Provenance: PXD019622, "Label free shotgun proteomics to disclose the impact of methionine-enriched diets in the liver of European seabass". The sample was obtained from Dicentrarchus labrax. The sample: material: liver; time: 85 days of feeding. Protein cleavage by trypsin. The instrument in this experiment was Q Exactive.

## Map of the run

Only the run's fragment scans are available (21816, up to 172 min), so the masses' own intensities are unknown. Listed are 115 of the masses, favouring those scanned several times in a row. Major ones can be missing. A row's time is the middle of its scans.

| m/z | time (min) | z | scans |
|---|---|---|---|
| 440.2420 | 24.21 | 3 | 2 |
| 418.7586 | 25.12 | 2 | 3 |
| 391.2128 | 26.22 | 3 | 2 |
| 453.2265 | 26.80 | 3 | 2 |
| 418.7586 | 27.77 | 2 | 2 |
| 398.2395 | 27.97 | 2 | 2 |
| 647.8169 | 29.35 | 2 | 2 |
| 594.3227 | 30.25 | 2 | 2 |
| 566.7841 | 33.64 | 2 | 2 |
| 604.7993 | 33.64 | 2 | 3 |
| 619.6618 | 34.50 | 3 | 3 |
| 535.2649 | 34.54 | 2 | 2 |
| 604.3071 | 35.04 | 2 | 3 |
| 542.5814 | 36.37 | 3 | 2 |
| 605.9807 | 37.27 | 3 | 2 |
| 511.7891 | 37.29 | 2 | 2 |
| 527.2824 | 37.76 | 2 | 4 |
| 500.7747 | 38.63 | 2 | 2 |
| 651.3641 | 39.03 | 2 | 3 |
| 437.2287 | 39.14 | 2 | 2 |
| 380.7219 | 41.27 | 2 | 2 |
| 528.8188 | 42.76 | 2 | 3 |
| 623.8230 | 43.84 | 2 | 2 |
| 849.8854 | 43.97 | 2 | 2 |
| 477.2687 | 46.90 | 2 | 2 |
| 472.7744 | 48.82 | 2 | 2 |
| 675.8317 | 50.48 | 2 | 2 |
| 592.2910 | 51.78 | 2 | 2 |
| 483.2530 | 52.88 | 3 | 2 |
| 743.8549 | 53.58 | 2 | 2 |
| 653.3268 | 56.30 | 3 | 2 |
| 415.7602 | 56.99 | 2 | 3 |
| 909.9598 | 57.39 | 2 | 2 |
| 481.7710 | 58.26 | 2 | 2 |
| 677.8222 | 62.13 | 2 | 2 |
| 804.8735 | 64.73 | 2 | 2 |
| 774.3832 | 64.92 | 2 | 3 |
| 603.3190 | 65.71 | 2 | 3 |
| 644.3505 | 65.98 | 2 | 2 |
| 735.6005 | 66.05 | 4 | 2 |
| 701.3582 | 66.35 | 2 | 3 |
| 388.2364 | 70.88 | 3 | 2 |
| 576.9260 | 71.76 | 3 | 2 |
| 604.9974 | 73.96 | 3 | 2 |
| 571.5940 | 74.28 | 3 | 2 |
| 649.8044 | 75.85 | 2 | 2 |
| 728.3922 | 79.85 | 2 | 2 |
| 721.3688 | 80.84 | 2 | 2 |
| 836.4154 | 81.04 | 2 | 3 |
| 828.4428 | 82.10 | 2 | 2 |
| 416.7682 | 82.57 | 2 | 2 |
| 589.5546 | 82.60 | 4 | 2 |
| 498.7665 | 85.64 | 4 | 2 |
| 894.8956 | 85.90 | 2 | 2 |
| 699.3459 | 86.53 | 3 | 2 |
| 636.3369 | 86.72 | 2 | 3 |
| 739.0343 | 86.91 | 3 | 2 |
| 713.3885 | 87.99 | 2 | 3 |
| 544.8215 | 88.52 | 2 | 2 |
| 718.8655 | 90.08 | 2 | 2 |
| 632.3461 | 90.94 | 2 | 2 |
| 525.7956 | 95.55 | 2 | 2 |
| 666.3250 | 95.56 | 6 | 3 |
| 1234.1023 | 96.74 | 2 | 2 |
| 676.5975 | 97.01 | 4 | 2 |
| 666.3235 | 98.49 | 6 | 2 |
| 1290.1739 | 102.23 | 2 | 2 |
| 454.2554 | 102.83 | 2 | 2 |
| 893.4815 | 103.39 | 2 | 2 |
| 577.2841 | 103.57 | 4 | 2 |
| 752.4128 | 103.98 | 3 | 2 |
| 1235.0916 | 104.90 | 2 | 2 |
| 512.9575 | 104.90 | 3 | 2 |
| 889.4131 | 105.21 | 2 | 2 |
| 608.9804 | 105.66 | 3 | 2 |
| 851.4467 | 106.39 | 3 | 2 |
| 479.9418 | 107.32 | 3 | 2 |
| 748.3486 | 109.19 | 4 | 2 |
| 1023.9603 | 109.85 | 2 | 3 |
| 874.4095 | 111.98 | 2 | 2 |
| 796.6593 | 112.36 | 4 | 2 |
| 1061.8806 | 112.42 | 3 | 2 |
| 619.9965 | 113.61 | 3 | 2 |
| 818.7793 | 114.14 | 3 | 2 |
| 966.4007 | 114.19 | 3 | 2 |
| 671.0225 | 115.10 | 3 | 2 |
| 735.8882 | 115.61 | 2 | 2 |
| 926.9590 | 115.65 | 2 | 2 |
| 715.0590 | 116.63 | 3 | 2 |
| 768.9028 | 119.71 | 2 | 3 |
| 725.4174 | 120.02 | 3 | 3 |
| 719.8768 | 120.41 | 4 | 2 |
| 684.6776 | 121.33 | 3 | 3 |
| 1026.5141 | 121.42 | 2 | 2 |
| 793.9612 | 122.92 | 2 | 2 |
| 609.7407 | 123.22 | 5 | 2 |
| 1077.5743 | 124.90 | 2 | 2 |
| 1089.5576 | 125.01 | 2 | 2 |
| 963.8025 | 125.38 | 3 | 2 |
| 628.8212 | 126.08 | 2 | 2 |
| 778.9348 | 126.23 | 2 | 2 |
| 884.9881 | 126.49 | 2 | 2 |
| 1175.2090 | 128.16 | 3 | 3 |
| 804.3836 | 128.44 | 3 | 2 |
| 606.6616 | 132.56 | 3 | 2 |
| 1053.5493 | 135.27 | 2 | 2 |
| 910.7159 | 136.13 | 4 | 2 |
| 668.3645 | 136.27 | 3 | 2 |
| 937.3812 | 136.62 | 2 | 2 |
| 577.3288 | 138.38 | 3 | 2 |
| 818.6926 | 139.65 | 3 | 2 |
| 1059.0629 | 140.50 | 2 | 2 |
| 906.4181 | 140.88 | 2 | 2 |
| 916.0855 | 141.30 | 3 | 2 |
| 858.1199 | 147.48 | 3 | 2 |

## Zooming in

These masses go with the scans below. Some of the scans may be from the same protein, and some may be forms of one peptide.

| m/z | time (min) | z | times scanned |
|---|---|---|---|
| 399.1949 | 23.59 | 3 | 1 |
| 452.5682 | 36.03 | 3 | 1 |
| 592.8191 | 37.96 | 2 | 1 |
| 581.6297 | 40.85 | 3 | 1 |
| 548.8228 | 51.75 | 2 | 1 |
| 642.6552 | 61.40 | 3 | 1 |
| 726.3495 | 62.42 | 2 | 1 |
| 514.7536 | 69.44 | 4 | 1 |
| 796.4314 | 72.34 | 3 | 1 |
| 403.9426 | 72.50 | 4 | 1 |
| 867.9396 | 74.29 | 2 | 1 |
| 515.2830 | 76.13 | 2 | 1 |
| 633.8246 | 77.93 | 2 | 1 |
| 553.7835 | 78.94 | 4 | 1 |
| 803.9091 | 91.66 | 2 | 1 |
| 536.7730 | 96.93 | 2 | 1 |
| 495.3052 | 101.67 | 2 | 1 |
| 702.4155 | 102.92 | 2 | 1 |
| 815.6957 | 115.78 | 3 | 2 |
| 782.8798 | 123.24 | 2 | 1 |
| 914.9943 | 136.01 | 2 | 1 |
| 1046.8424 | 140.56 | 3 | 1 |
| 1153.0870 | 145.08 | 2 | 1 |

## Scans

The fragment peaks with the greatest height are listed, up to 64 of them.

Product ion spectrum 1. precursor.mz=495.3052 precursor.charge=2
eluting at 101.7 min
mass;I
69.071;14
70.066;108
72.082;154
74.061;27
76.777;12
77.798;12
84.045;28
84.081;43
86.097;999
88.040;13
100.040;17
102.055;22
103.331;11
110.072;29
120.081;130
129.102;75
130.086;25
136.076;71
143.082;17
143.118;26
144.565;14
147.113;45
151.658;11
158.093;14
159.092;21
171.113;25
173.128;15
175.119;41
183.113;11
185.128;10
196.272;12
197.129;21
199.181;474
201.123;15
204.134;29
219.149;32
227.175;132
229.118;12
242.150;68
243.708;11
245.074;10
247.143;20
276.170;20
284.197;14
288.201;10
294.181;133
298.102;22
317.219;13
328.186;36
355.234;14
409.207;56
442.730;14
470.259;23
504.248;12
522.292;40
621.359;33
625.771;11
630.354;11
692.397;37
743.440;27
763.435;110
Annotation:
m/z 147.113: y1 +K
m/z 294.181: y2 +F
m/z 409.207: y3 +D
m/z 522.292: y4 +L
m/z 621.359: y5 +V
m/z 692.397: y6 +A
m/z 763.435: y7 +A
m/z 227.175: b2 +LI
m/z 129.102: y1-H2O
m/z 130.086: y1-NH3
m/z 276.170: y2-H2O
m/z 199.181: a2
m/z 143.082: int(AA)
m/z 143.118: int(AV-CO)
m/z 171.113: int(AV)
m/z 185.128: int(IA)
m/z 201.123: int(LD-CO)
m/z 229.118: int(LD)
m/z 242.150: int(AAV)
m/z 284.197: int(AVL)
m/z 328.186: int(VLD)
m/z 355.234: int(IAAV)
m/z 72.082: V immonium
m/z 84.081: K-NH3 immonium
m/z 86.097: L/I immonium
m/z 88.040: D immonium
m/z 120.081: F immonium
First choice: LIAAVLDFK
Certainty: very strong
Protein: Choline/carnitine acyltransferase domain-containing protein (cratb, A0A8C4E9F1)

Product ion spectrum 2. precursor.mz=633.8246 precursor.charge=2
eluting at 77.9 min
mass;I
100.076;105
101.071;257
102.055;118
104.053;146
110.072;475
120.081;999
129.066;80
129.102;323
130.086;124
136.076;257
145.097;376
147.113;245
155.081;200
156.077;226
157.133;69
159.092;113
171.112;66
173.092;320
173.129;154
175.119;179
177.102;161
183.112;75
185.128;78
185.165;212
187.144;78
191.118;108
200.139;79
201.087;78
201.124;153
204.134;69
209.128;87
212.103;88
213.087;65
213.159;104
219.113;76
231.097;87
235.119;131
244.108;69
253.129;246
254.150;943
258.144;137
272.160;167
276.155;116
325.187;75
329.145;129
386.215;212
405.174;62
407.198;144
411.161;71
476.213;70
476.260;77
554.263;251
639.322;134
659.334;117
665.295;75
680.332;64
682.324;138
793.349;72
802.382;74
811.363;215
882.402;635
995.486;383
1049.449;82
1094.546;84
Annotation:
m/z 147.113: y1 +K
m/z 276.155: y2 +E
m/z 407.198: y3 +M
m/z 554.263: y4 +F
m/z 682.324: y5 +Q
m/z 811.363: y6 +E
m/z 882.402: y7 +A
m/z 995.486: y8 +L
m/z 1094.546: y9 +V
m/z 173.092: b2 +AT
m/z 272.160: b3 +V
m/z 129.102: y1-H2O
m/z 130.086: y1-NH3
m/z 258.144: y2-H2O
m/z 665.295: y5-NH3
m/z 793.349: y6-H2O
m/z 155.081: b2-H2O
m/z 254.150: b3-H2O
m/z 145.097: a2
m/z 157.133: int(LA-CO)
m/z 173.129: int(TV-CO)
m/z 183.112: int(TV-H2O)
m/z 185.128: int(LA)
m/z 185.165: int(VL-CO)
m/z 201.087: int(AE)
m/z 201.124: int(TV)
m/z 213.159: int(VL)
m/z 329.145: int(AEQ)
m/z 405.174: int(EQF)
m/z 476.213: int(AEQF)
m/z 101.071: Q immonium
m/z 102.055: E immonium
m/z 104.053: M immonium
m/z 120.081: F immonium
First choice: ATVLAEQFMEK
Certainty: very strong
Protein: ATP-binding cassette sub-family G member 8 (abcg8, A0A8C4IBD8)

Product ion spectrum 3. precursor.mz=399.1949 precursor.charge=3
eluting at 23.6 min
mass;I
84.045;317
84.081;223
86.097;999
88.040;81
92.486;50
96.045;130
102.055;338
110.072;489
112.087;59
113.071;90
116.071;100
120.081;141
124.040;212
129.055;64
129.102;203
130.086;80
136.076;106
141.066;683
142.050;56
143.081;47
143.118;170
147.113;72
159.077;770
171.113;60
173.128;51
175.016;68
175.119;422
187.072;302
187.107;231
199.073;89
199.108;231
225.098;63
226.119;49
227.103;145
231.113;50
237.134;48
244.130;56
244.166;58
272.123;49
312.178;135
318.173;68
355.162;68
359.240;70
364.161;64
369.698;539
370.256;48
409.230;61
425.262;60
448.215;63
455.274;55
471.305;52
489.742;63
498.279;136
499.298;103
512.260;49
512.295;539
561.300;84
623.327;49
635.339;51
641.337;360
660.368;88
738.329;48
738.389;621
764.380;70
Annotation:
m/z 175.119: y1 +R
m/z 312.178: y2 +H
m/z 425.262: y3 +I
m/z 512.295: y4 +S
m/z 641.337: y5 +E
m/z 738.389: y6 +P
m/z 369.698: y6 2+
m/z 187.072: b2 +GE
m/z 623.327: y5-H2O
m/z 159.077: a2
m/z 199.108: int(PE-CO)
m/z 227.103: int(PE)
m/z 272.123: int(GDV)
m/z 84.045: E-H2O immonium
m/z 86.097: L/I immonium
m/z 88.040: D immonium
m/z 102.055: E immonium
m/z 110.072: H immonium
m/z 112.087: R-NH3 immonium
First choice: GEGDVPESIHR
Certainty: very strong
Protein: UDP-glucose 4-epimerase (zbtb8a, A0A8C4DCH4)

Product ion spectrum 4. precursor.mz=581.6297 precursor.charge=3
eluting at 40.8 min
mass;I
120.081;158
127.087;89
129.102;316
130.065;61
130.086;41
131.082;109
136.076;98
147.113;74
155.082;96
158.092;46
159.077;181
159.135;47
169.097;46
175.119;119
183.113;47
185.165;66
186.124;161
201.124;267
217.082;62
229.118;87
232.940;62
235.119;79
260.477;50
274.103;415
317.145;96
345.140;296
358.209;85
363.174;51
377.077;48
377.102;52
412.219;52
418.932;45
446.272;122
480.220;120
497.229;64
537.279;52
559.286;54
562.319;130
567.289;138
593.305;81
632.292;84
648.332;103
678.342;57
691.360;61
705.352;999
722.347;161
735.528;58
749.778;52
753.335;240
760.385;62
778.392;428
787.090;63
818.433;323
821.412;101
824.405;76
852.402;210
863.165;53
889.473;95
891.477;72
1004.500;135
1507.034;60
Annotation:
m/z 147.113: y1 +K
m/z 562.319: y5
m/z 691.360: y6 +E
m/z 778.392: y7 +S
m/z 891.477: y8 +I
m/z 229.118: b2 +DL
m/z 480.220: b4 +NH
m/z 593.305: b5 +I
m/z 753.335: b6 +C[Carbamidomethyl]
m/z 852.402: b7 +V
m/z 129.102: y1-H2O
m/z 130.086: y1-NH3
m/z 760.385: y7-H2O
m/z 201.124: a2
m/z 824.405: a7
First choice: DLNHIC[Carbamidomethyl]VISETGKEK
Certainty: very strong
Protein: Hypoxanthine phosphoribosyltransferase (hprt1, A0A8P4K156)
Likely co-fragmented peptide: EVLVYNSPGGK (2+, m/z 581.81): y4 358.209, y6 559.286, y7 722.347, y8 821.412

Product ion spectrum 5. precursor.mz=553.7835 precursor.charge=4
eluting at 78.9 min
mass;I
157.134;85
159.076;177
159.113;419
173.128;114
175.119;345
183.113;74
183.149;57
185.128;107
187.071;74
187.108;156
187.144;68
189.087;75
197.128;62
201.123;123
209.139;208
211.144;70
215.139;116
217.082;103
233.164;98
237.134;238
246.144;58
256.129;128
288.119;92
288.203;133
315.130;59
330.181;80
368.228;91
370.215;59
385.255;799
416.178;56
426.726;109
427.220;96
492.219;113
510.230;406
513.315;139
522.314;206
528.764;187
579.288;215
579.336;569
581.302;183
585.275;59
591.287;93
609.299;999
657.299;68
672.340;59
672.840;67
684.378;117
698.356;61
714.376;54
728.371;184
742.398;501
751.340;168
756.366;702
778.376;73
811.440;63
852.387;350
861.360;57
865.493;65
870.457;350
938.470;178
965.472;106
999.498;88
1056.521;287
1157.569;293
Annotation:
m/z 175.119: y1 +R
m/z 288.203: y2 +I
m/z 385.255: y3 +P
m/z 522.314: y4 +H
m/z 579.336: y5 +G
m/z 742.398: y6 +Y
m/z 870.457: y7 +Q
m/z 999.498: y8 +E
m/z 1056.521: y9 +G
m/z 528.764: y9 2+
m/z 1157.569: y10 +T
m/z 579.288: y10 2+
m/z 672.340: y12 2+ +SV
m/z 237.134: b2 +HV
m/z 510.230: b5 +GTD
m/z 609.299: b6 +V
m/z 756.366: b7 +F
m/z 368.228: y3-NH3
m/z 427.220: y7-NH3 2+
m/z 492.219: b5-H2O
m/z 591.287: b6-H2O
m/z 938.470: b9-H2O
m/z 209.139: a2
m/z 581.302: a6
m/z 728.371: a7
m/z 159.076: int(GT)
m/z 159.113: int(SV-CO)
m/z 173.128: int(LS-CO)
m/z 183.113: int(LS-H2O)
m/z 183.149: int(PI-CO)
m/z 187.071: int(GE)
m/z 187.108: int(SV)
m/z 189.087: int(TD-CO)
m/z 201.123: int(LS)
m/z 211.144: int(PI)
m/z 217.082: int(TD)
m/z 288.119: int(TGE)
m/z 315.130: int(GEQ)
m/z 416.178: int(TGEQ)
m/z 672.840: y12 2+ isotope
First choice: HVGTDVFLSVTGEQYGHPIR
Certainty: very strong
Protein: MIR domain-containing protein (sdf2l1, A0A8C4IP12)

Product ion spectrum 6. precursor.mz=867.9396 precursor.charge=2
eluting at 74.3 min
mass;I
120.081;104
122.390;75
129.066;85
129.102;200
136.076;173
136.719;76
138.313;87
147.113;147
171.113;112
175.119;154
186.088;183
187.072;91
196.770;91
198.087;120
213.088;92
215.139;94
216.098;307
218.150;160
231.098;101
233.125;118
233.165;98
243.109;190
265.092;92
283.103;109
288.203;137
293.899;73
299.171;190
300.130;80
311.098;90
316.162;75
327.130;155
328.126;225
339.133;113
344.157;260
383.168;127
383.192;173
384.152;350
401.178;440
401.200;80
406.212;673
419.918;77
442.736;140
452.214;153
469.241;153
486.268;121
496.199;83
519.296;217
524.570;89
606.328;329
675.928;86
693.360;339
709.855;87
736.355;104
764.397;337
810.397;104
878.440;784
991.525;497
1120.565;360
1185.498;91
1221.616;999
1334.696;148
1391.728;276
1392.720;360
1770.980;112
Annotation:
m/z 147.113: y1 +K
m/z 218.150: y2 +A
m/z 406.212: y4 +GM
m/z 519.296: y5 +I
m/z 606.328: y6 +S
m/z 693.360: y7 +S
m/z 764.397: y8 +A
m/z 878.440: y9 +N
m/z 991.525: y10 +I
m/z 1120.565: y11 +E
m/z 1221.616: y12 +T
m/z 1334.696: y13 +I
m/z 1391.728: y14 +G
m/z 216.098: b2 +TN
m/z 344.157: b3 +Q
m/z 401.178: b4 +G
m/z 129.102: y1-H2O
m/z 198.087: b2-H2O
m/z 327.130: b3-NH3
m/z 383.168: b4-H2O
m/z 384.152: b4-NH3
m/z 316.162: a3
m/z 171.113: int(GI)
m/z 186.088: int(QG)
m/z 213.088: int(TE-H2O)
m/z 215.139: int(IT)
m/z 231.098: int(TE)
m/z 243.109: int(NQ)
m/z 299.171: int(QGI)
m/z 300.130: int(NQG)
m/z 401.200: int(GITE)
m/z 1392.720: y14 isotope
First choice: TNQGITEINASSIGMAK
Certainty: very strong
Protein: Phosphorylase b kinase regulatory subunit (phka1a, A0A8C4HTU6)

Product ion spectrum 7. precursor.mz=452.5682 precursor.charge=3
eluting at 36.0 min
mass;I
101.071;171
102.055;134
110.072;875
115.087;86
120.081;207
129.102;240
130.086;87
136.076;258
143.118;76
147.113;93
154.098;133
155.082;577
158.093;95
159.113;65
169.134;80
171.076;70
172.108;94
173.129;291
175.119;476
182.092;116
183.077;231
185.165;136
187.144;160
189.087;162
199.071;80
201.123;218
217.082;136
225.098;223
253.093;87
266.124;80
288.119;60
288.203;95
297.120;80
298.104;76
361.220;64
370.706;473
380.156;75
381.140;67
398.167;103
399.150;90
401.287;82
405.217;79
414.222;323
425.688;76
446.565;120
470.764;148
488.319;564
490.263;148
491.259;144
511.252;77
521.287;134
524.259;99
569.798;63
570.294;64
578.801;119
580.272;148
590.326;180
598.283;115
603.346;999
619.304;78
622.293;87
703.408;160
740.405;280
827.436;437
Annotation:
m/z 175.119: y1 +R
m/z 288.203: y2 +I
m/z 401.287: y3 +L
m/z 488.319: y4 +S
m/z 603.346: y5 +D
m/z 740.405: y6 +H
m/z 370.706: y6 2+
m/z 827.436: y7 +S
m/z 414.222: y7 2+
m/z 470.764: y8 2+ +L
m/z 521.287: y9 2+ +T
m/z 578.801: y10 2+ +D
m/z 158.093: y1-NH3
m/z 405.217: y7-H2O 2+
m/z 569.798: y10-H2O 2+
m/z 570.294: y10-NH3 2+
m/z 182.092: b2-H2O
m/z 183.077: b2-NH3
m/z 297.120: b3-H2O
m/z 298.104: b3-NH3
m/z 398.167: b4-H2O
m/z 399.150: b4-NH3
m/z 511.252: b5-H2O
m/z 598.283: b6-H2O
m/z 425.688: b8-H2O 2+
m/z 101.071: a1
m/z 172.108: a2
m/z 446.565: p-H2O 3+
m/z 173.129: int(LS-CO)
m/z 189.087: int(DT-CO)
m/z 199.071: int(DT-H2O)
m/z 201.123: int(LS)
m/z 217.082: int(DT)
m/z 225.098: int(SH)
m/z 253.093: int(HD)
m/z 288.119: int(ADT)
m/z 110.072: H immonium
First choice: QADTLSHDSLIR
Certainty: very strong
Protein: Direct IAP-binding protein with low pI (LOC127362696, A0A8C4DRK7)

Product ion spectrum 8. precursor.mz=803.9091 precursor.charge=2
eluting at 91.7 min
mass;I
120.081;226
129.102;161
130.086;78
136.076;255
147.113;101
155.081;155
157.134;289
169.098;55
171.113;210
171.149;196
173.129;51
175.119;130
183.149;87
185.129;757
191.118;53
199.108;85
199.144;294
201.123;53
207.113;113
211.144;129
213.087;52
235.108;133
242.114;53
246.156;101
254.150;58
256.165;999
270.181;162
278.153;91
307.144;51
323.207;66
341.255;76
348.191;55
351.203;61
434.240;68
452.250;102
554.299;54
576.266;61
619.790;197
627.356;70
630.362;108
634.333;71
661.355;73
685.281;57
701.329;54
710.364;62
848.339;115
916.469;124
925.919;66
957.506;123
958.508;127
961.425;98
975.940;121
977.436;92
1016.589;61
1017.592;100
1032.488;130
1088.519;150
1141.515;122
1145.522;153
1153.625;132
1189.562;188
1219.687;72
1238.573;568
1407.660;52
Annotation:
m/z 147.113: y1 +K
m/z 278.153: y2 +M
m/z 554.299: y4 +YI
m/z 1141.515: y10
m/z 1238.573: y11 +P
m/z 619.790: y11 2+
m/z 185.129: b2 +AL
m/z 256.165: b3 +A
m/z 129.102: y1-H2O
m/z 130.086: y1-NH3
m/z 157.134: a2
m/z 242.114: int(PGS)
m/z 136.076: Y immonium
First choice: ALALPGSAENEYIMK
Certainty: very strong
Protein: Exportin-2 (A0A8C4HZ24)

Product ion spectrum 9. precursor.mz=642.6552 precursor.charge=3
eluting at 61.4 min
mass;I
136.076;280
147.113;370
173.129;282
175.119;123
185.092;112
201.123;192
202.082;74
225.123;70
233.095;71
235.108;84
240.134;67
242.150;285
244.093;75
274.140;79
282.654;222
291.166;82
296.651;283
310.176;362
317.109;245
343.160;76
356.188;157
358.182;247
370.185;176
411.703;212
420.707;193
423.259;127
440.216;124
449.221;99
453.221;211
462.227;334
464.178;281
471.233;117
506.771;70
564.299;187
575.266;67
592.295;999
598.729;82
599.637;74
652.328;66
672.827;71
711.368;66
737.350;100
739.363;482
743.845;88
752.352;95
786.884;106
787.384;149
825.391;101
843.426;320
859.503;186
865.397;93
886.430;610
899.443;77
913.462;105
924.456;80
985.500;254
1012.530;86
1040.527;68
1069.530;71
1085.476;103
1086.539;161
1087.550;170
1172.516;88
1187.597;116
Annotation:
m/z 147.113: y1 +K
m/z 310.176: y2 +Y
m/z 423.259: y3 +I
m/z 652.328: y5 +ND
m/z 886.430: y7 +FS
m/z 985.500: y8 +V
m/z 1086.539: y9 +T
m/z 202.082: b2 +NS
m/z 358.182: b3 +R
m/z 592.295: b5 +PH
m/z 296.651: b5 2+
m/z 739.363: b6 +F
m/z 370.185: b6 2+
m/z 420.707: b7 2+ +T
m/z 471.233: b8 2+ +T
m/z 1040.527: b9 +V
m/z 1187.597: b10 +F
m/z 752.352: b13 2+ +SND
m/z 575.266: b5-NH3
m/z 411.703: b7-H2O 2+
m/z 462.227: b8-H2O 2+
m/z 743.845: b13-NH3 2+
m/z 564.299: a5
m/z 711.368: a6
m/z 1012.530: a9
m/z 173.129: int(TV-CO)
m/z 201.123: int(TV)
m/z 235.108: int(FS)
m/z 317.109: int(SND)
m/z 343.160: int(NDI)
m/z 464.178: int(FSND)
m/z 136.076: Y immonium
m/z 1087.550: y9 isotope
First choice: NSRPHFTTVFSNDIYK
Certainty: very strong
Protein: Dpy-19-like 1, like (H. sapiens) (dpy19l1l, A0A8P4G7L2)

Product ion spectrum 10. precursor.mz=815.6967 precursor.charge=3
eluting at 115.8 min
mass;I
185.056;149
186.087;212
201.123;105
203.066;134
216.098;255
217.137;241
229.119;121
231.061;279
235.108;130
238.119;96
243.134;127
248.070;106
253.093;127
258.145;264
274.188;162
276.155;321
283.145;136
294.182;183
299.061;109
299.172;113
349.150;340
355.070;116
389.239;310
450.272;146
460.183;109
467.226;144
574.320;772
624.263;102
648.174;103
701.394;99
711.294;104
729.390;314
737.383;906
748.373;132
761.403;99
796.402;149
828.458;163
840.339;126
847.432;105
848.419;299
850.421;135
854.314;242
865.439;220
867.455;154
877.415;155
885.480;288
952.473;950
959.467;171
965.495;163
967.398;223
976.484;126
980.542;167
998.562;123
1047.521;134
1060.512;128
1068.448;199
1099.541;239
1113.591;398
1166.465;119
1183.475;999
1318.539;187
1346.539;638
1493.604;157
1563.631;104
Annotation:
m/z 276.155: y2 +EK
m/z 389.239: y3 +I
m/z 574.320: y5 +GQ
m/z 737.383: y6 +Y
m/z 865.439: y7 +Q
m/z 952.473: y8 +S
m/z 1099.541: y9 +F
m/z 231.061: b2 +DD
m/z 854.314: b7
m/z 967.398: b8 +L
m/z 1068.448: b9 +T
m/z 1183.475: b10 +D
m/z 1346.539: b11 +Y
m/z 1493.604: b12 +F
m/z 258.145: y2-H2O
m/z 847.432: y7-H2O
m/z 848.419: y7-NH3
m/z 203.066: a2
m/z 1318.539: a11
m/z 186.087: int(GQ)
m/z 201.123: int(DI-CO)
m/z 216.098: int(SQ)
m/z 229.119: int(DI)
m/z 235.108: int(FS)
m/z 243.134: int(IE)
m/z 253.093: int(DH)
m/z 299.172: int(GQI)
m/z 349.150: int(QYG)
m/z 467.226: int(DHLT)
First choice: DDIEEDHLTDYFSQYGQIEK
Certainty: very strong
Protein: RRM domain-containing protein (A0A8C4DCM2)

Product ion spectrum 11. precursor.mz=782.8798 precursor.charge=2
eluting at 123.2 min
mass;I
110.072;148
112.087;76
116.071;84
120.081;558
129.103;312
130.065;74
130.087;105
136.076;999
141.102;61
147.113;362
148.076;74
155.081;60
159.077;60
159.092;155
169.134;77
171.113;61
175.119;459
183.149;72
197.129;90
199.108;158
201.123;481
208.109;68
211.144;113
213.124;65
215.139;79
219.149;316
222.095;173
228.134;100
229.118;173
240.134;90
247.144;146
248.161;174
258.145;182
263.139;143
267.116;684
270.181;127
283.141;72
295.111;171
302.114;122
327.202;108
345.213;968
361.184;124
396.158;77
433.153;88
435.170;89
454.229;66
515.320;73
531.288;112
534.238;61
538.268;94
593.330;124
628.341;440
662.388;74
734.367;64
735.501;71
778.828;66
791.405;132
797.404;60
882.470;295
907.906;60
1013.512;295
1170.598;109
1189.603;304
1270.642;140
Annotation:
m/z 147.113: y1 +K
m/z 248.161: y2 +T
m/z 345.213: y3 +P
m/z 515.320: y5 +GI
m/z 662.388: y6 +F
m/z 882.470: y8 +GY
m/z 1013.512: y9 +M
m/z 1270.642: y12 +TGV
m/z 295.111: b2 +MY
m/z 396.158: b3 +T
m/z 129.103: y1-H2O
m/z 130.087: y1-NH3
m/z 327.202: y3-H2O
m/z 435.170: b4-H2O
m/z 534.238: b5-H2O
m/z 267.116: a2
m/z 159.077: int(TG)
m/z 171.113: int(GI)
m/z 183.149: int(IP-CO)
m/z 199.108: int(PT)
m/z 211.144: int(IP)
m/z 240.134: int(TGV-H2O)
m/z 258.145: int(TGV)
m/z 120.081: F immonium
m/z 136.076: Y immonium
First choice: MYTGVMGYFGIPTK
Certainty: very strong
Protein: Dpy-19-like 1, like (H. sapiens) (dpy19l1l, A0A8P4G7L2)

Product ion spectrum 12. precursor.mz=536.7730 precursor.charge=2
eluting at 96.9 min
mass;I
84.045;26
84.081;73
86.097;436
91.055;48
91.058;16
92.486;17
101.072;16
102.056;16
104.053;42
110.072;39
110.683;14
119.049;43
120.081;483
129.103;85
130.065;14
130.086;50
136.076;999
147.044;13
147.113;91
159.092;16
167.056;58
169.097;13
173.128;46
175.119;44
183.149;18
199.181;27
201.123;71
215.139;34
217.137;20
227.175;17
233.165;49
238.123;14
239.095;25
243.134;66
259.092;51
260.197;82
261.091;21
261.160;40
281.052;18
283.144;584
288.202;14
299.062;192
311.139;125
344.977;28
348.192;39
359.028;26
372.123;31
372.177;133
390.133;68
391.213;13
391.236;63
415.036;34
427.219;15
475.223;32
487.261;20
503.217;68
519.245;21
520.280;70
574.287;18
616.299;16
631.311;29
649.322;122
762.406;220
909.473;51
Annotation:
m/z 147.113: y1 +K
m/z 260.197: y2 +I
m/z 391.236: y3 +M
m/z 520.280: y4 +E
m/z 649.322: y5 +E
m/z 762.406: y6 +I
m/z 909.473: y7 +F
m/z 311.139: b2 +YF
m/z 129.103: y1-H2O
m/z 130.086: y1-NH3
m/z 631.311: y5-H2O
m/z 283.144: a2
m/z 215.139: int(IE-CO)
m/z 233.165: int(FI-CO)
m/z 243.134: int(IE)
m/z 259.092: int(EE)
m/z 261.091: int(EM)
m/z 261.160: int(FI)
m/z 372.123: int(EEM-H2O)
m/z 372.177: int(IEE)
m/z 390.133: int(EEM)
m/z 503.217: int(IEEM)
m/z 519.245: int(FIEE)
m/z 84.045: E-H2O immonium
m/z 84.081: K-NH3 immonium
m/z 86.097: L/I immonium
m/z 102.056: E immonium
m/z 104.053: M immonium
m/z 120.081: F immonium
m/z 136.076: Y immonium
First choice: YFIEEMIK
Certainty: very strong
Protein: UDP-glucose 4-epimerase (zbtb8a, A0A8C4DCH4)

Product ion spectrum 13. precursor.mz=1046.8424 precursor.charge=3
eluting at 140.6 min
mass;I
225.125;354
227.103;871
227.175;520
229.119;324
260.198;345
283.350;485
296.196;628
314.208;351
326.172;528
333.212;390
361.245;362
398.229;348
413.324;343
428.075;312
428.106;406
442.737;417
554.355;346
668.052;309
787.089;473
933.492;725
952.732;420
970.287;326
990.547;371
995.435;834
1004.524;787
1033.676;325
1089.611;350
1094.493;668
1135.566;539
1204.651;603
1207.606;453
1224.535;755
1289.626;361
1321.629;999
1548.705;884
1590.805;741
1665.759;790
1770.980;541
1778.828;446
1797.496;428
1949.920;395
Annotation:
m/z 333.212: y3 +SVK
m/z 995.435: y9
m/z 1094.493: y10 +V
m/z 1548.705: y14
m/z 990.547: b9
m/z 1089.611: b10 +V
m/z 1204.651: b11 +D
m/z 1590.805: b14 +WAE
m/z 225.125: b2-NH3
m/z 326.172: int(PEV)
First choice: IQLWGHAIAVDWAEPEVEVDEDTMASVK
Certainty: strong
Protein: APOBEC1 complementation factor (a1cf, A0A8P4FYY2)

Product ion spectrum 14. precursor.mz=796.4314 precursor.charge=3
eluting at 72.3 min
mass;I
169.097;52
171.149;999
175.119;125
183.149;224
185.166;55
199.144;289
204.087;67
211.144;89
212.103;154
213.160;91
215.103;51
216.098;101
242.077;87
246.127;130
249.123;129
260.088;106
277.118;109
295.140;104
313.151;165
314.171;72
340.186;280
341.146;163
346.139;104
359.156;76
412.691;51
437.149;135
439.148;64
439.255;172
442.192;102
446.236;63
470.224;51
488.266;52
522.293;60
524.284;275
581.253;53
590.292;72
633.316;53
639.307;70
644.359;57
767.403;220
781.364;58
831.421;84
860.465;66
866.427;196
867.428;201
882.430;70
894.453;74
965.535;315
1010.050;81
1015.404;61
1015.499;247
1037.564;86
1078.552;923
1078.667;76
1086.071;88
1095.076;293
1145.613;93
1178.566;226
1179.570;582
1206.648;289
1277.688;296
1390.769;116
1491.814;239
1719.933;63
Annotation:
m/z 175.119: y1 +R
m/z 524.284: y4 +SYV
m/z 639.307: y5 +D
m/z 767.403: y6 +K
m/z 882.430: y7 +D
m/z 1078.552: y9 +PV
m/z 1206.648: y10 +K
m/z 1277.688: y11 +A
m/z 1390.769: y12 +L
m/z 1491.814: y13 +T
m/z 1719.933: y15 +EV
m/z 860.465: y15 2+
m/z 965.535: y17 2+ +PI
m/z 1037.564: y19 2+ +GS
m/z 1095.076: y20 2+ +D
m/z 199.144: b2 +VV
m/z 314.171: b3 +D
m/z 1086.071: y20-H2O 2+
m/z 171.149: a2
m/z 183.149: int(PI-CO)
m/z 211.144: int(PI)
m/z 215.103: int(VD)
m/z 242.077: int(DGS-H2O)
m/z 260.088: int(DGS)
m/z 340.186: int(PIE)
m/z 359.156: int(DKD)
m/z 439.255: int(PIEV)
First choice: VVDGSPIEVTLAKPVDKDSYVR
Certainty: very strong
Protein: APOBEC1 complementation factor (a1cf, A0A8P4FYY2)

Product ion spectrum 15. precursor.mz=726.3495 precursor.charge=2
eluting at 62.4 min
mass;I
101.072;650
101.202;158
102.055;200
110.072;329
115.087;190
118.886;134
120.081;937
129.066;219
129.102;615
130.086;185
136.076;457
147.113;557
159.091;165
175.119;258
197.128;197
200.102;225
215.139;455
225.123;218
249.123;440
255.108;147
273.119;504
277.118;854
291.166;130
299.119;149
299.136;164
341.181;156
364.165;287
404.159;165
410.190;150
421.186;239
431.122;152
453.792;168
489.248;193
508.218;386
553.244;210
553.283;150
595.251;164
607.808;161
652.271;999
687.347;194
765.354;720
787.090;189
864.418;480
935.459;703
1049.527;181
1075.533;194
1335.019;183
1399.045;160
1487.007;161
Annotation:
m/z 147.113: y1 +K
m/z 364.165: y3 +C[Carbamidomethyl]G
m/z 421.186: y4 +G
m/z 508.218: y5 +S
m/z 595.251: y6 +S
m/z 652.271: y7 +G
m/z 765.354: y8 +I
m/z 864.418: y9 +V
m/z 935.459: y10 +A
m/z 273.119: b3 +SGQ
m/z 404.159: b4 +M
m/z 687.347: b7 +LAV
m/z 129.102: y1-H2O
m/z 130.086: y1-NH3
m/z 255.108: b3-H2O
m/z 101.072: Q immonium
First choice: SGQMLAVIGSSGC[Carbamidomethyl]GK
Certainty: very strong
Protein: ATP-binding cassette sub-family G member 8 (abcg8, A0A8C4IBD8)

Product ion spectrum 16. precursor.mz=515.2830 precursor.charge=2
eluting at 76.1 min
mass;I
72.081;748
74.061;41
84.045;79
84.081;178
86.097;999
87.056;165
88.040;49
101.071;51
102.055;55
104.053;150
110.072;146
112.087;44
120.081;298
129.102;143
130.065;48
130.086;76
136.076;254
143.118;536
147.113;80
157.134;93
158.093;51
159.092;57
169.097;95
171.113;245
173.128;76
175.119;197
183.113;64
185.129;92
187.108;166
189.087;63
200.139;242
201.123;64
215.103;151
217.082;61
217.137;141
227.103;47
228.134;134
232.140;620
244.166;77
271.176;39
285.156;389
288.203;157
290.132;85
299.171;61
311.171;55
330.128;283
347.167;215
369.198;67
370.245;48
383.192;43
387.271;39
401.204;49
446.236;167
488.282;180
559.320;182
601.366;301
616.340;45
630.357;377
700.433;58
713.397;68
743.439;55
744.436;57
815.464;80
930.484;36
Annotation:
m/z 175.119: y1 +R
m/z 288.203: y2 +L
m/z 488.282: y4 +AE
m/z 601.366: y5 +I
m/z 700.433: y6 +V
m/z 815.464: y7 +D
m/z 930.484: y8 +D
m/z 215.103: b2 +VD
m/z 330.128: b3 +D
m/z 158.093: y1-NH3
m/z 271.176: y2-NH3
m/z 187.108: a2
m/z 72.081: V immonium
m/z 84.045: E-H2O immonium
m/z 86.097: L/I immonium
m/z 88.040: D immonium
m/z 102.055: E immonium
m/z 112.087: R-NH3 immonium
First choice: VDDVIAELR
Certainty: very strong
Protein: ATP-binding cassette sub-family G member 8 (abcg8, A0A8C4IBD8)

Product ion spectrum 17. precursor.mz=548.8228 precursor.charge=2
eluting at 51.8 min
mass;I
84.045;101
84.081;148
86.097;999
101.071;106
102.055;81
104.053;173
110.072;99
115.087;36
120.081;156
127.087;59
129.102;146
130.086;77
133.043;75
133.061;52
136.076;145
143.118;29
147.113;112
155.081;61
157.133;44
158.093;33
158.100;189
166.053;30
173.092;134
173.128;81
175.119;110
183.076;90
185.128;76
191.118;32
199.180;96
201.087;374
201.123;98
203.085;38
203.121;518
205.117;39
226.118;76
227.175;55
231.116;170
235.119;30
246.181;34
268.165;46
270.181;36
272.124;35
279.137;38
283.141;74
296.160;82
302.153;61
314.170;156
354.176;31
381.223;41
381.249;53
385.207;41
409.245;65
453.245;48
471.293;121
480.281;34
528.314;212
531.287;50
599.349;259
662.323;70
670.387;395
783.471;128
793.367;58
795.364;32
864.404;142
Annotation:
m/z 147.113: y1 +K
m/z 246.181: y2 +V
m/z 471.293: y4 +PQ
m/z 528.314: y5 +G
m/z 599.349: y6 +A
m/z 670.387: y7 +A
m/z 783.471: y8 +L
m/z 201.087: b2 +EA
m/z 314.170: b3 +L
m/z 129.102: y1-H2O
m/z 130.086: y1-NH3
m/z 183.076: b2-H2O
m/z 296.160: b3-H2O
m/z 409.245: b4-H2O
m/z 480.281: b5-H2O
m/z 102.055: a1
m/z 173.092: a2
m/z 127.087: int(GP-CO)
m/z 155.081: int(GP)
m/z 157.133: int(AL-CO)
m/z 185.128: int(AL)
m/z 199.180: int(LL-CO)
m/z 226.118: int(PQ)
m/z 227.175: int(LL)
m/z 283.141: int(GPQ)
m/z 354.176: int(AGPQ)
m/z 84.045: E-H2O immonium
m/z 84.081: K-NH3 immonium
m/z 86.097: L/I immonium
m/z 101.071: Q immonium
First choice: EALLAAGPQVK
Certainty: very strong
Protein: Poly [ADP-ribose] polymerase (A0A8P4FXR8)
Likely co-fragmented peptide: MVAMMVQER (2+, m/z 547.76): y1 175.119, b2 231.116, b3 302.153, y4 531.287, y6 793.367, y7 864.404

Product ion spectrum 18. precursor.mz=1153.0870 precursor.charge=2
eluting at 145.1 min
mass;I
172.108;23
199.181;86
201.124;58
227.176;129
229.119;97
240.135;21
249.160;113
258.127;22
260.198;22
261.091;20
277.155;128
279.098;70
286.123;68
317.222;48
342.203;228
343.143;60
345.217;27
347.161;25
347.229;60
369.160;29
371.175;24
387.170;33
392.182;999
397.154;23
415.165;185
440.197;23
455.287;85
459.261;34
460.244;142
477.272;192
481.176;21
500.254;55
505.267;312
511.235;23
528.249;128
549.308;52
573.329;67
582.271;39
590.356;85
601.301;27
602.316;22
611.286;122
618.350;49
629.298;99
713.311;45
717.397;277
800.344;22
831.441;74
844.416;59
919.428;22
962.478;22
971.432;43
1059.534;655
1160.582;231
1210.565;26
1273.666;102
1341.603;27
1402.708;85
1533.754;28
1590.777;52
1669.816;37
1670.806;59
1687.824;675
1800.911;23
Annotation:
m/z 260.198: y2 +LK
m/z 347.229: y3 +S
m/z 549.308: y5 +AM
m/z 717.397: y7 +PA
m/z 831.441: y8 +N
m/z 962.478: y9 +M
m/z 1059.534: y10 +P
m/z 1160.582: y11 +T
m/z 1273.666: y12 +L
m/z 1402.708: y13 +E
m/z 1533.754: y14 +M
m/z 1590.777: y15 +G
m/z 1687.824: y16 +P
m/z 844.416: y16 2+
m/z 1800.911: y17 +L
m/z 277.155: b2 +LY
m/z 392.182: b3 +D
m/z 505.267: b4 +L
m/z 618.350: b5 +L
m/z 1669.816: y16-H2O
m/z 1670.806: y16-NH3
m/z 249.160: a2
m/z 477.272: a4
m/z 590.356: a5
m/z 199.181: int(LL-CO)
m/z 201.124: int(SL)
m/z 227.176: int(LL)
m/z 229.119: int(DL)
m/z 240.135: int(PAA)
m/z 261.091: int(ME)
m/z 279.098: int(YD)
m/z 286.123: int(PGM)
m/z 342.203: int(DLL)
m/z 343.143: int(PMN)
m/z 371.175: int(PAAM)
m/z 415.165: int(PGME)
m/z 440.197: int(PMNP)
m/z 511.235: int(PMNPA)
m/z 528.249: int(PGMEL)
m/z 582.271: int(PMNPAA)
m/z 629.298: int(PGMELT)
First choice: LYDLLPGMELTPMNPAAMSLK
Certainty: very strong
Protein: APOBEC1 complementation factor (a1cf, A0A8P4FYY2)

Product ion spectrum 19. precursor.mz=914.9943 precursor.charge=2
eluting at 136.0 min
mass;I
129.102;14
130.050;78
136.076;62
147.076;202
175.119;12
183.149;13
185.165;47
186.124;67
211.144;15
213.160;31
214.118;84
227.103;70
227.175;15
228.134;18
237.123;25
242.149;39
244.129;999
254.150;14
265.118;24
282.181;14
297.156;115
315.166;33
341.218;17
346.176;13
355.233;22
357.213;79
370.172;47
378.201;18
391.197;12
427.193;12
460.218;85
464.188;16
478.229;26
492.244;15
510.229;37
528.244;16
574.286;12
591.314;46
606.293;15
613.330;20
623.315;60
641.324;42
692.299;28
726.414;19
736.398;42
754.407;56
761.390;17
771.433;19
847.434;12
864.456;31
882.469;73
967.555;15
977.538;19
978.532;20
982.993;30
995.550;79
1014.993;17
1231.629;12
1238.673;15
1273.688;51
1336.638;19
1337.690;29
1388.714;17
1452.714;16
Annotation:
m/z 147.076: y1 +Q
m/z 244.129: y2 +P
m/z 357.213: y3 +L
m/z 1238.673: y12
m/z 214.118: b2 +NV
m/z 315.166: b3 +T
m/z 478.229: b4 +Y
m/z 591.314: b5 +L
m/z 1231.629: b12
m/z 130.050: y1-NH3
m/z 227.103: y2-NH3
m/z 297.156: b3-H2O
m/z 460.218: b4-H2O
m/z 574.286: b5-NH3
m/z 186.124: a2
m/z 183.149: int(LP-CO)
m/z 211.144: int(LP)
m/z 227.175: int(LL)
m/z 237.123: int(TY-CO)
m/z 242.149: int(LQ)
m/z 265.118: int(TY)
m/z 355.233: int(LLQ)
m/z 370.172: int(PSGQ)
m/z 378.201: int(TYL)
m/z 427.193: int(PSGQG)
m/z 528.244: int(PSGQGT)
m/z 136.076: Y immonium
First choice: NVTYLPSGQGTLLQLPQ
Certainty: very strong
Protein: Prohibitin (A0A8P4G4F4)

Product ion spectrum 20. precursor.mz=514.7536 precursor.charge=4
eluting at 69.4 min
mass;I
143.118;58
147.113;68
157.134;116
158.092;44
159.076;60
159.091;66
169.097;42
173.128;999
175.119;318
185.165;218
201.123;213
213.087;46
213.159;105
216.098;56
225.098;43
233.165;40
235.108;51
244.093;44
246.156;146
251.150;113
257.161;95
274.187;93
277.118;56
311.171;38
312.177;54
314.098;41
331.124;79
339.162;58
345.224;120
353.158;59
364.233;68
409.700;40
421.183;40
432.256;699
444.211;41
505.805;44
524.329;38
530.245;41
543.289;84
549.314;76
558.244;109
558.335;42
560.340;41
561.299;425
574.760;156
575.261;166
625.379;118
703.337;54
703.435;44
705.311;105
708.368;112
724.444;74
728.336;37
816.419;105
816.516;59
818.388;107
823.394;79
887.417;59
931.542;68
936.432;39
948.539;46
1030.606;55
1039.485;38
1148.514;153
Annotation:
m/z 175.119: y1 +R
m/z 274.187: y2 +V
m/z 345.224: y3 +A
m/z 432.256: y4 +S
m/z 561.299: y5 +E
m/z 708.368: y6 +F
m/z 823.394: y7 +D
m/z 201.123: b2 +TV
m/z 158.092: y1-NH3
m/z 257.161: y2-NH3
m/z 543.289: y5-H2O
m/z 887.417: b8-H2O
m/z 444.211: b8-H2O 2+
m/z 173.128: a2
m/z 159.076: int(SA)
m/z 213.087: int(PD)
m/z 216.098: int(SQ)
m/z 244.093: int(QD)
m/z 277.118: int(FE)
m/z 331.124: int(SQD)
m/z 421.183: int(PDHA)
m/z 558.244: int(PDHAH)
m/z 705.311: int(PDHAHF)
First choice: TVPDHAHFLSQDFESAVR
Certainty: strong
Protein: a variant or close relative of dihydrofolate reductase (LOC127353088, A0A8C4I103)

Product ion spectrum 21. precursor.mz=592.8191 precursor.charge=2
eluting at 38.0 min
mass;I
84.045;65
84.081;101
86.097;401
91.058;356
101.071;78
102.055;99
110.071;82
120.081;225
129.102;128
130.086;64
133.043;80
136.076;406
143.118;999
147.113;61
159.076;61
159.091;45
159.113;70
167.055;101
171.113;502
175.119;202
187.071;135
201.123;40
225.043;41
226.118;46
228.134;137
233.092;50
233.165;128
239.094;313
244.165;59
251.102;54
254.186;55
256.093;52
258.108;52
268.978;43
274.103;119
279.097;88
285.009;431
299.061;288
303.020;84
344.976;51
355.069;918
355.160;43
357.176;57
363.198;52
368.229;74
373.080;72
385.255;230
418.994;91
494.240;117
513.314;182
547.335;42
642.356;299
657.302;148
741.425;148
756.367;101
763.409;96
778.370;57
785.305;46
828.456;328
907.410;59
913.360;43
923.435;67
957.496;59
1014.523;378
Annotation:
m/z 175.119: y1 +R
m/z 385.255: y3 +PL
m/z 513.314: y4 +Q
m/z 642.356: y5 +E
m/z 741.425: y6 +V
m/z 828.456: y7 +S
m/z 957.496: y8 +E
m/z 1014.523: y9 +G
m/z 171.113: b2 +AV
m/z 228.134: b3 +G
m/z 357.176: b4 +E
m/z 368.229: y3-NH3
m/z 143.118: a2
m/z 256.093: int(GES-H2O)
m/z 274.103: int(GES)
m/z 355.160: int(EQP)
m/z 84.045: E-H2O immonium
m/z 86.097: L/I immonium
m/z 101.071: Q immonium
m/z 102.055: E immonium
First choice: AVGESVEQPLR
Certainty: very strong
Protein: UDP-glucose 4-epimerase (zbtb8a, A0A8C4DCH4)

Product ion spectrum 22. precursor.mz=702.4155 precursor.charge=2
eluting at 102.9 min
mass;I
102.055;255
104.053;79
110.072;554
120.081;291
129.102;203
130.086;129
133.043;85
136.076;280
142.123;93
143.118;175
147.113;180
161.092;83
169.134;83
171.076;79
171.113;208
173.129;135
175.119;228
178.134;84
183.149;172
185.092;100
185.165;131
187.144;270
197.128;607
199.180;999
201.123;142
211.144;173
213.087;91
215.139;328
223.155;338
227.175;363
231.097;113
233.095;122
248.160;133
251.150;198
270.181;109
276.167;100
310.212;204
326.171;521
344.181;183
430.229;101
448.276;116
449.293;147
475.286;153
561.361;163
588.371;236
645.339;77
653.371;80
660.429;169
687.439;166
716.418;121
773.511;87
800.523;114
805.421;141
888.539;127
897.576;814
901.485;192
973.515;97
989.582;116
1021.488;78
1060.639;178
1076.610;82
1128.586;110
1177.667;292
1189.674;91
Annotation:
m/z 147.113: y1 +K
m/z 475.286: y4 +NTL
m/z 588.371: y5 +I
m/z 687.439: y6 +V
m/z 800.523: y7 +L
m/z 897.576: y8 +P
m/z 449.293: y8 2+
m/z 1060.639: y9 +Y
m/z 1189.674: y10 +E
m/z 215.139: b2 +LT
m/z 344.181: b3 +E
m/z 129.102: y1-H2O
m/z 130.086: y1-NH3
m/z 197.128: b2-H2O
m/z 326.171: b3-H2O
m/z 187.144: a2
m/z 310.212: int(PLV)
m/z 102.055: E immonium
m/z 136.076: Y immonium
First choice: LTEYPLVINTLK
Certainty: strong
Protein: Dpy-19-like 1, like (H. sapiens) (dpy19l1l, A0A8P4G7L2)

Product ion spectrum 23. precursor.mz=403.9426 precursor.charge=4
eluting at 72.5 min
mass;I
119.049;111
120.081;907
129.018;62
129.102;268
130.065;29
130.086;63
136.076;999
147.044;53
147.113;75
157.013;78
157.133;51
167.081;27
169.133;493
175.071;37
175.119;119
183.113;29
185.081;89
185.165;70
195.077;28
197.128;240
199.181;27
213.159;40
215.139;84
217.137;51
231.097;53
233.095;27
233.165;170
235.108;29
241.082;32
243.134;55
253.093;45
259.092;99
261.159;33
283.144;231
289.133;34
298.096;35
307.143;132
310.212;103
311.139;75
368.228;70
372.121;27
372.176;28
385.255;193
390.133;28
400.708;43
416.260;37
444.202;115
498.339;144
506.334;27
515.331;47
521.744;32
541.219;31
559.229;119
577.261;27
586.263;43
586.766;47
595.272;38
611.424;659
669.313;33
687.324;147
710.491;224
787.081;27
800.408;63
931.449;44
Relative to scan 12, this peptide measures about 540.21 Da heavier. Shared peaks include that scan's b2 and y1. Shifted by that mass: that scan's y2 to 800.408 (y6 here), y3 to 931.449 (y7 here).
Annotation:
m/z 147.113: y1 +K
m/z 307.143: y2 +C[Carbamidomethyl]
m/z 444.202: y3 +H
m/z 559.229: y4 +D
m/z 687.324: y5 +K
m/z 800.408: y6 +I
m/z 400.708: y6 2+
m/z 931.449: y7 +M
m/z 595.272: y9 2+ +EE
m/z 311.139: b2 +YF
m/z 129.102: y1-H2O
m/z 130.086: y1-NH3
m/z 289.133: y2-H2O
m/z 541.219: y4-H2O
m/z 669.313: y5-H2O
m/z 521.744: y8-H2O 2+
m/z 586.263: y9-H2O 2+
m/z 283.144: a2
m/z 215.139: int(IE-CO)
m/z 231.097: int(EE-CO)
m/z 233.165: int(FI-CO)
m/z 241.082: int(EE-H2O)
m/z 243.134: int(IE)
m/z 253.093: int(DH)
m/z 259.092: int(EE)
m/z 261.159: int(FI)
m/z 298.096: int(HC[Carbamidomethyl])
m/z 372.121: int(EEM-H2O)
m/z 372.176: int(IEE)
m/z 390.133: int(EEM)
m/z 120.081: F immonium
m/z 136.076: Y immonium
m/z 586.766: y9-H2O 2+ isotope
First choice: YFIEEMIKDHC[Carbamidomethyl]K
Certainty: very strong
Protein: UDP-glucose 4-epimerase (zbtb8a, A0A8C4DCH4)

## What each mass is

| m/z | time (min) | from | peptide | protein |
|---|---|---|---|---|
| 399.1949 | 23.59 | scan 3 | GEGDVPESIHR | zbtb8a |
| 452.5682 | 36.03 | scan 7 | QADTLSHDSLIR | Direct IAP-binding protein with low pI (A0A8C4DRK7) |
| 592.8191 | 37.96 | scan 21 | AVGESVEQPLR | zbtb8a |
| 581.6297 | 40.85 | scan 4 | DLNHIC[Carbamidomethyl]VISETGKEK | hprt1 |
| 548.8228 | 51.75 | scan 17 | EALLAAGPQVK | Poly [ADP-ribose] polymerase (A0A8P4FXR8) |
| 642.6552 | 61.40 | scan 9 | NSRPHFTTVFSNDIYK | dpy19l1l |
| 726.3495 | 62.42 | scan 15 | SGQMLAVIGSSGC[Carbamidomethyl]GK | abcg8 |
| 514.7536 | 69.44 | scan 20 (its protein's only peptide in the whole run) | TVPDHAHFLSQDFESAVR | a variant or close relative of dihydrofolate reductase (A0A8C4I103) (rests on one peptide) |
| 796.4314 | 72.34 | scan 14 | VVDGSPIEVTLAKPVDKDSYVR | a1cf |
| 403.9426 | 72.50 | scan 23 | YFIEEMIKDHC[Carbamidomethyl]K | zbtb8a |
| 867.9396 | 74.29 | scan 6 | TNQGITEINASSIGMAK | phka1a |
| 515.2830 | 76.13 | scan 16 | VDDVIAELR | abcg8 |
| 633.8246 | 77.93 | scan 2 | ATVLAEQFMEK | abcg8 |
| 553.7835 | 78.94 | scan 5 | HVGTDVFLSVTGEQYGHPIR | sdf2l1 |
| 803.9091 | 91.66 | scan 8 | ALALPGSAENEYIMK | Exportin-2 (A0A8C4HZ24) |
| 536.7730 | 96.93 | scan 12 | YFIEEMIK | zbtb8a |
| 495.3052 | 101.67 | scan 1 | LIAAVLDFK | cratb |
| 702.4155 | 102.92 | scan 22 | LTEYPLVINTLK | dpy19l1l |
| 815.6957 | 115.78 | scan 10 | DDIEEDHLTDYFSQYGQIEK | RRM domain-containing protein (A0A8C4DCM2) |
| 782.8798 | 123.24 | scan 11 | MYTGVMGYFGIPTK | dpy19l1l |
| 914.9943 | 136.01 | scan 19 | NVTYLPSGQGTLLQLPQ | Prohibitin (A0A8P4G4F4) |
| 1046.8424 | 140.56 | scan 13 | IQLWGHAIAVDWAEPEVEVDEDTMASVK | a1cf |
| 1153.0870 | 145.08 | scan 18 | LYDLLPGMELTPMNPAAMSLK | a1cf |

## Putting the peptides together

- Scans 2, 15 and 16: 3 peptides of ATP-binding cassette sub-family G member 8 (abcg8, A0A8C4IBD8). These scans cover residues 94-108, 185-193 and 339-349 of its 675 residues.
- Scans 3, 12, 21 and 23: 4 peptides of UDP-glucose 4-epimerase (zbtb8a, A0A8C4DCH4). These scans cover residues 49-59, 101-111 and 170-181 of its 358 residues.
- Scans 9, 11 and 22: 3 peptides of Dpy-19-like 1, like (H. sapiens) (dpy19l1l, A0A8P4G7L2). These scans cover residues 140-151, 167-180 and 707-722 of its 734 residues.
- Scans 13, 14 and 18: 3 peptides of APOBEC1 complementation factor (a1cf, A0A8P4FYY2). These scans cover residues 205-232, 291-312 and 437-457 of its 565 residues.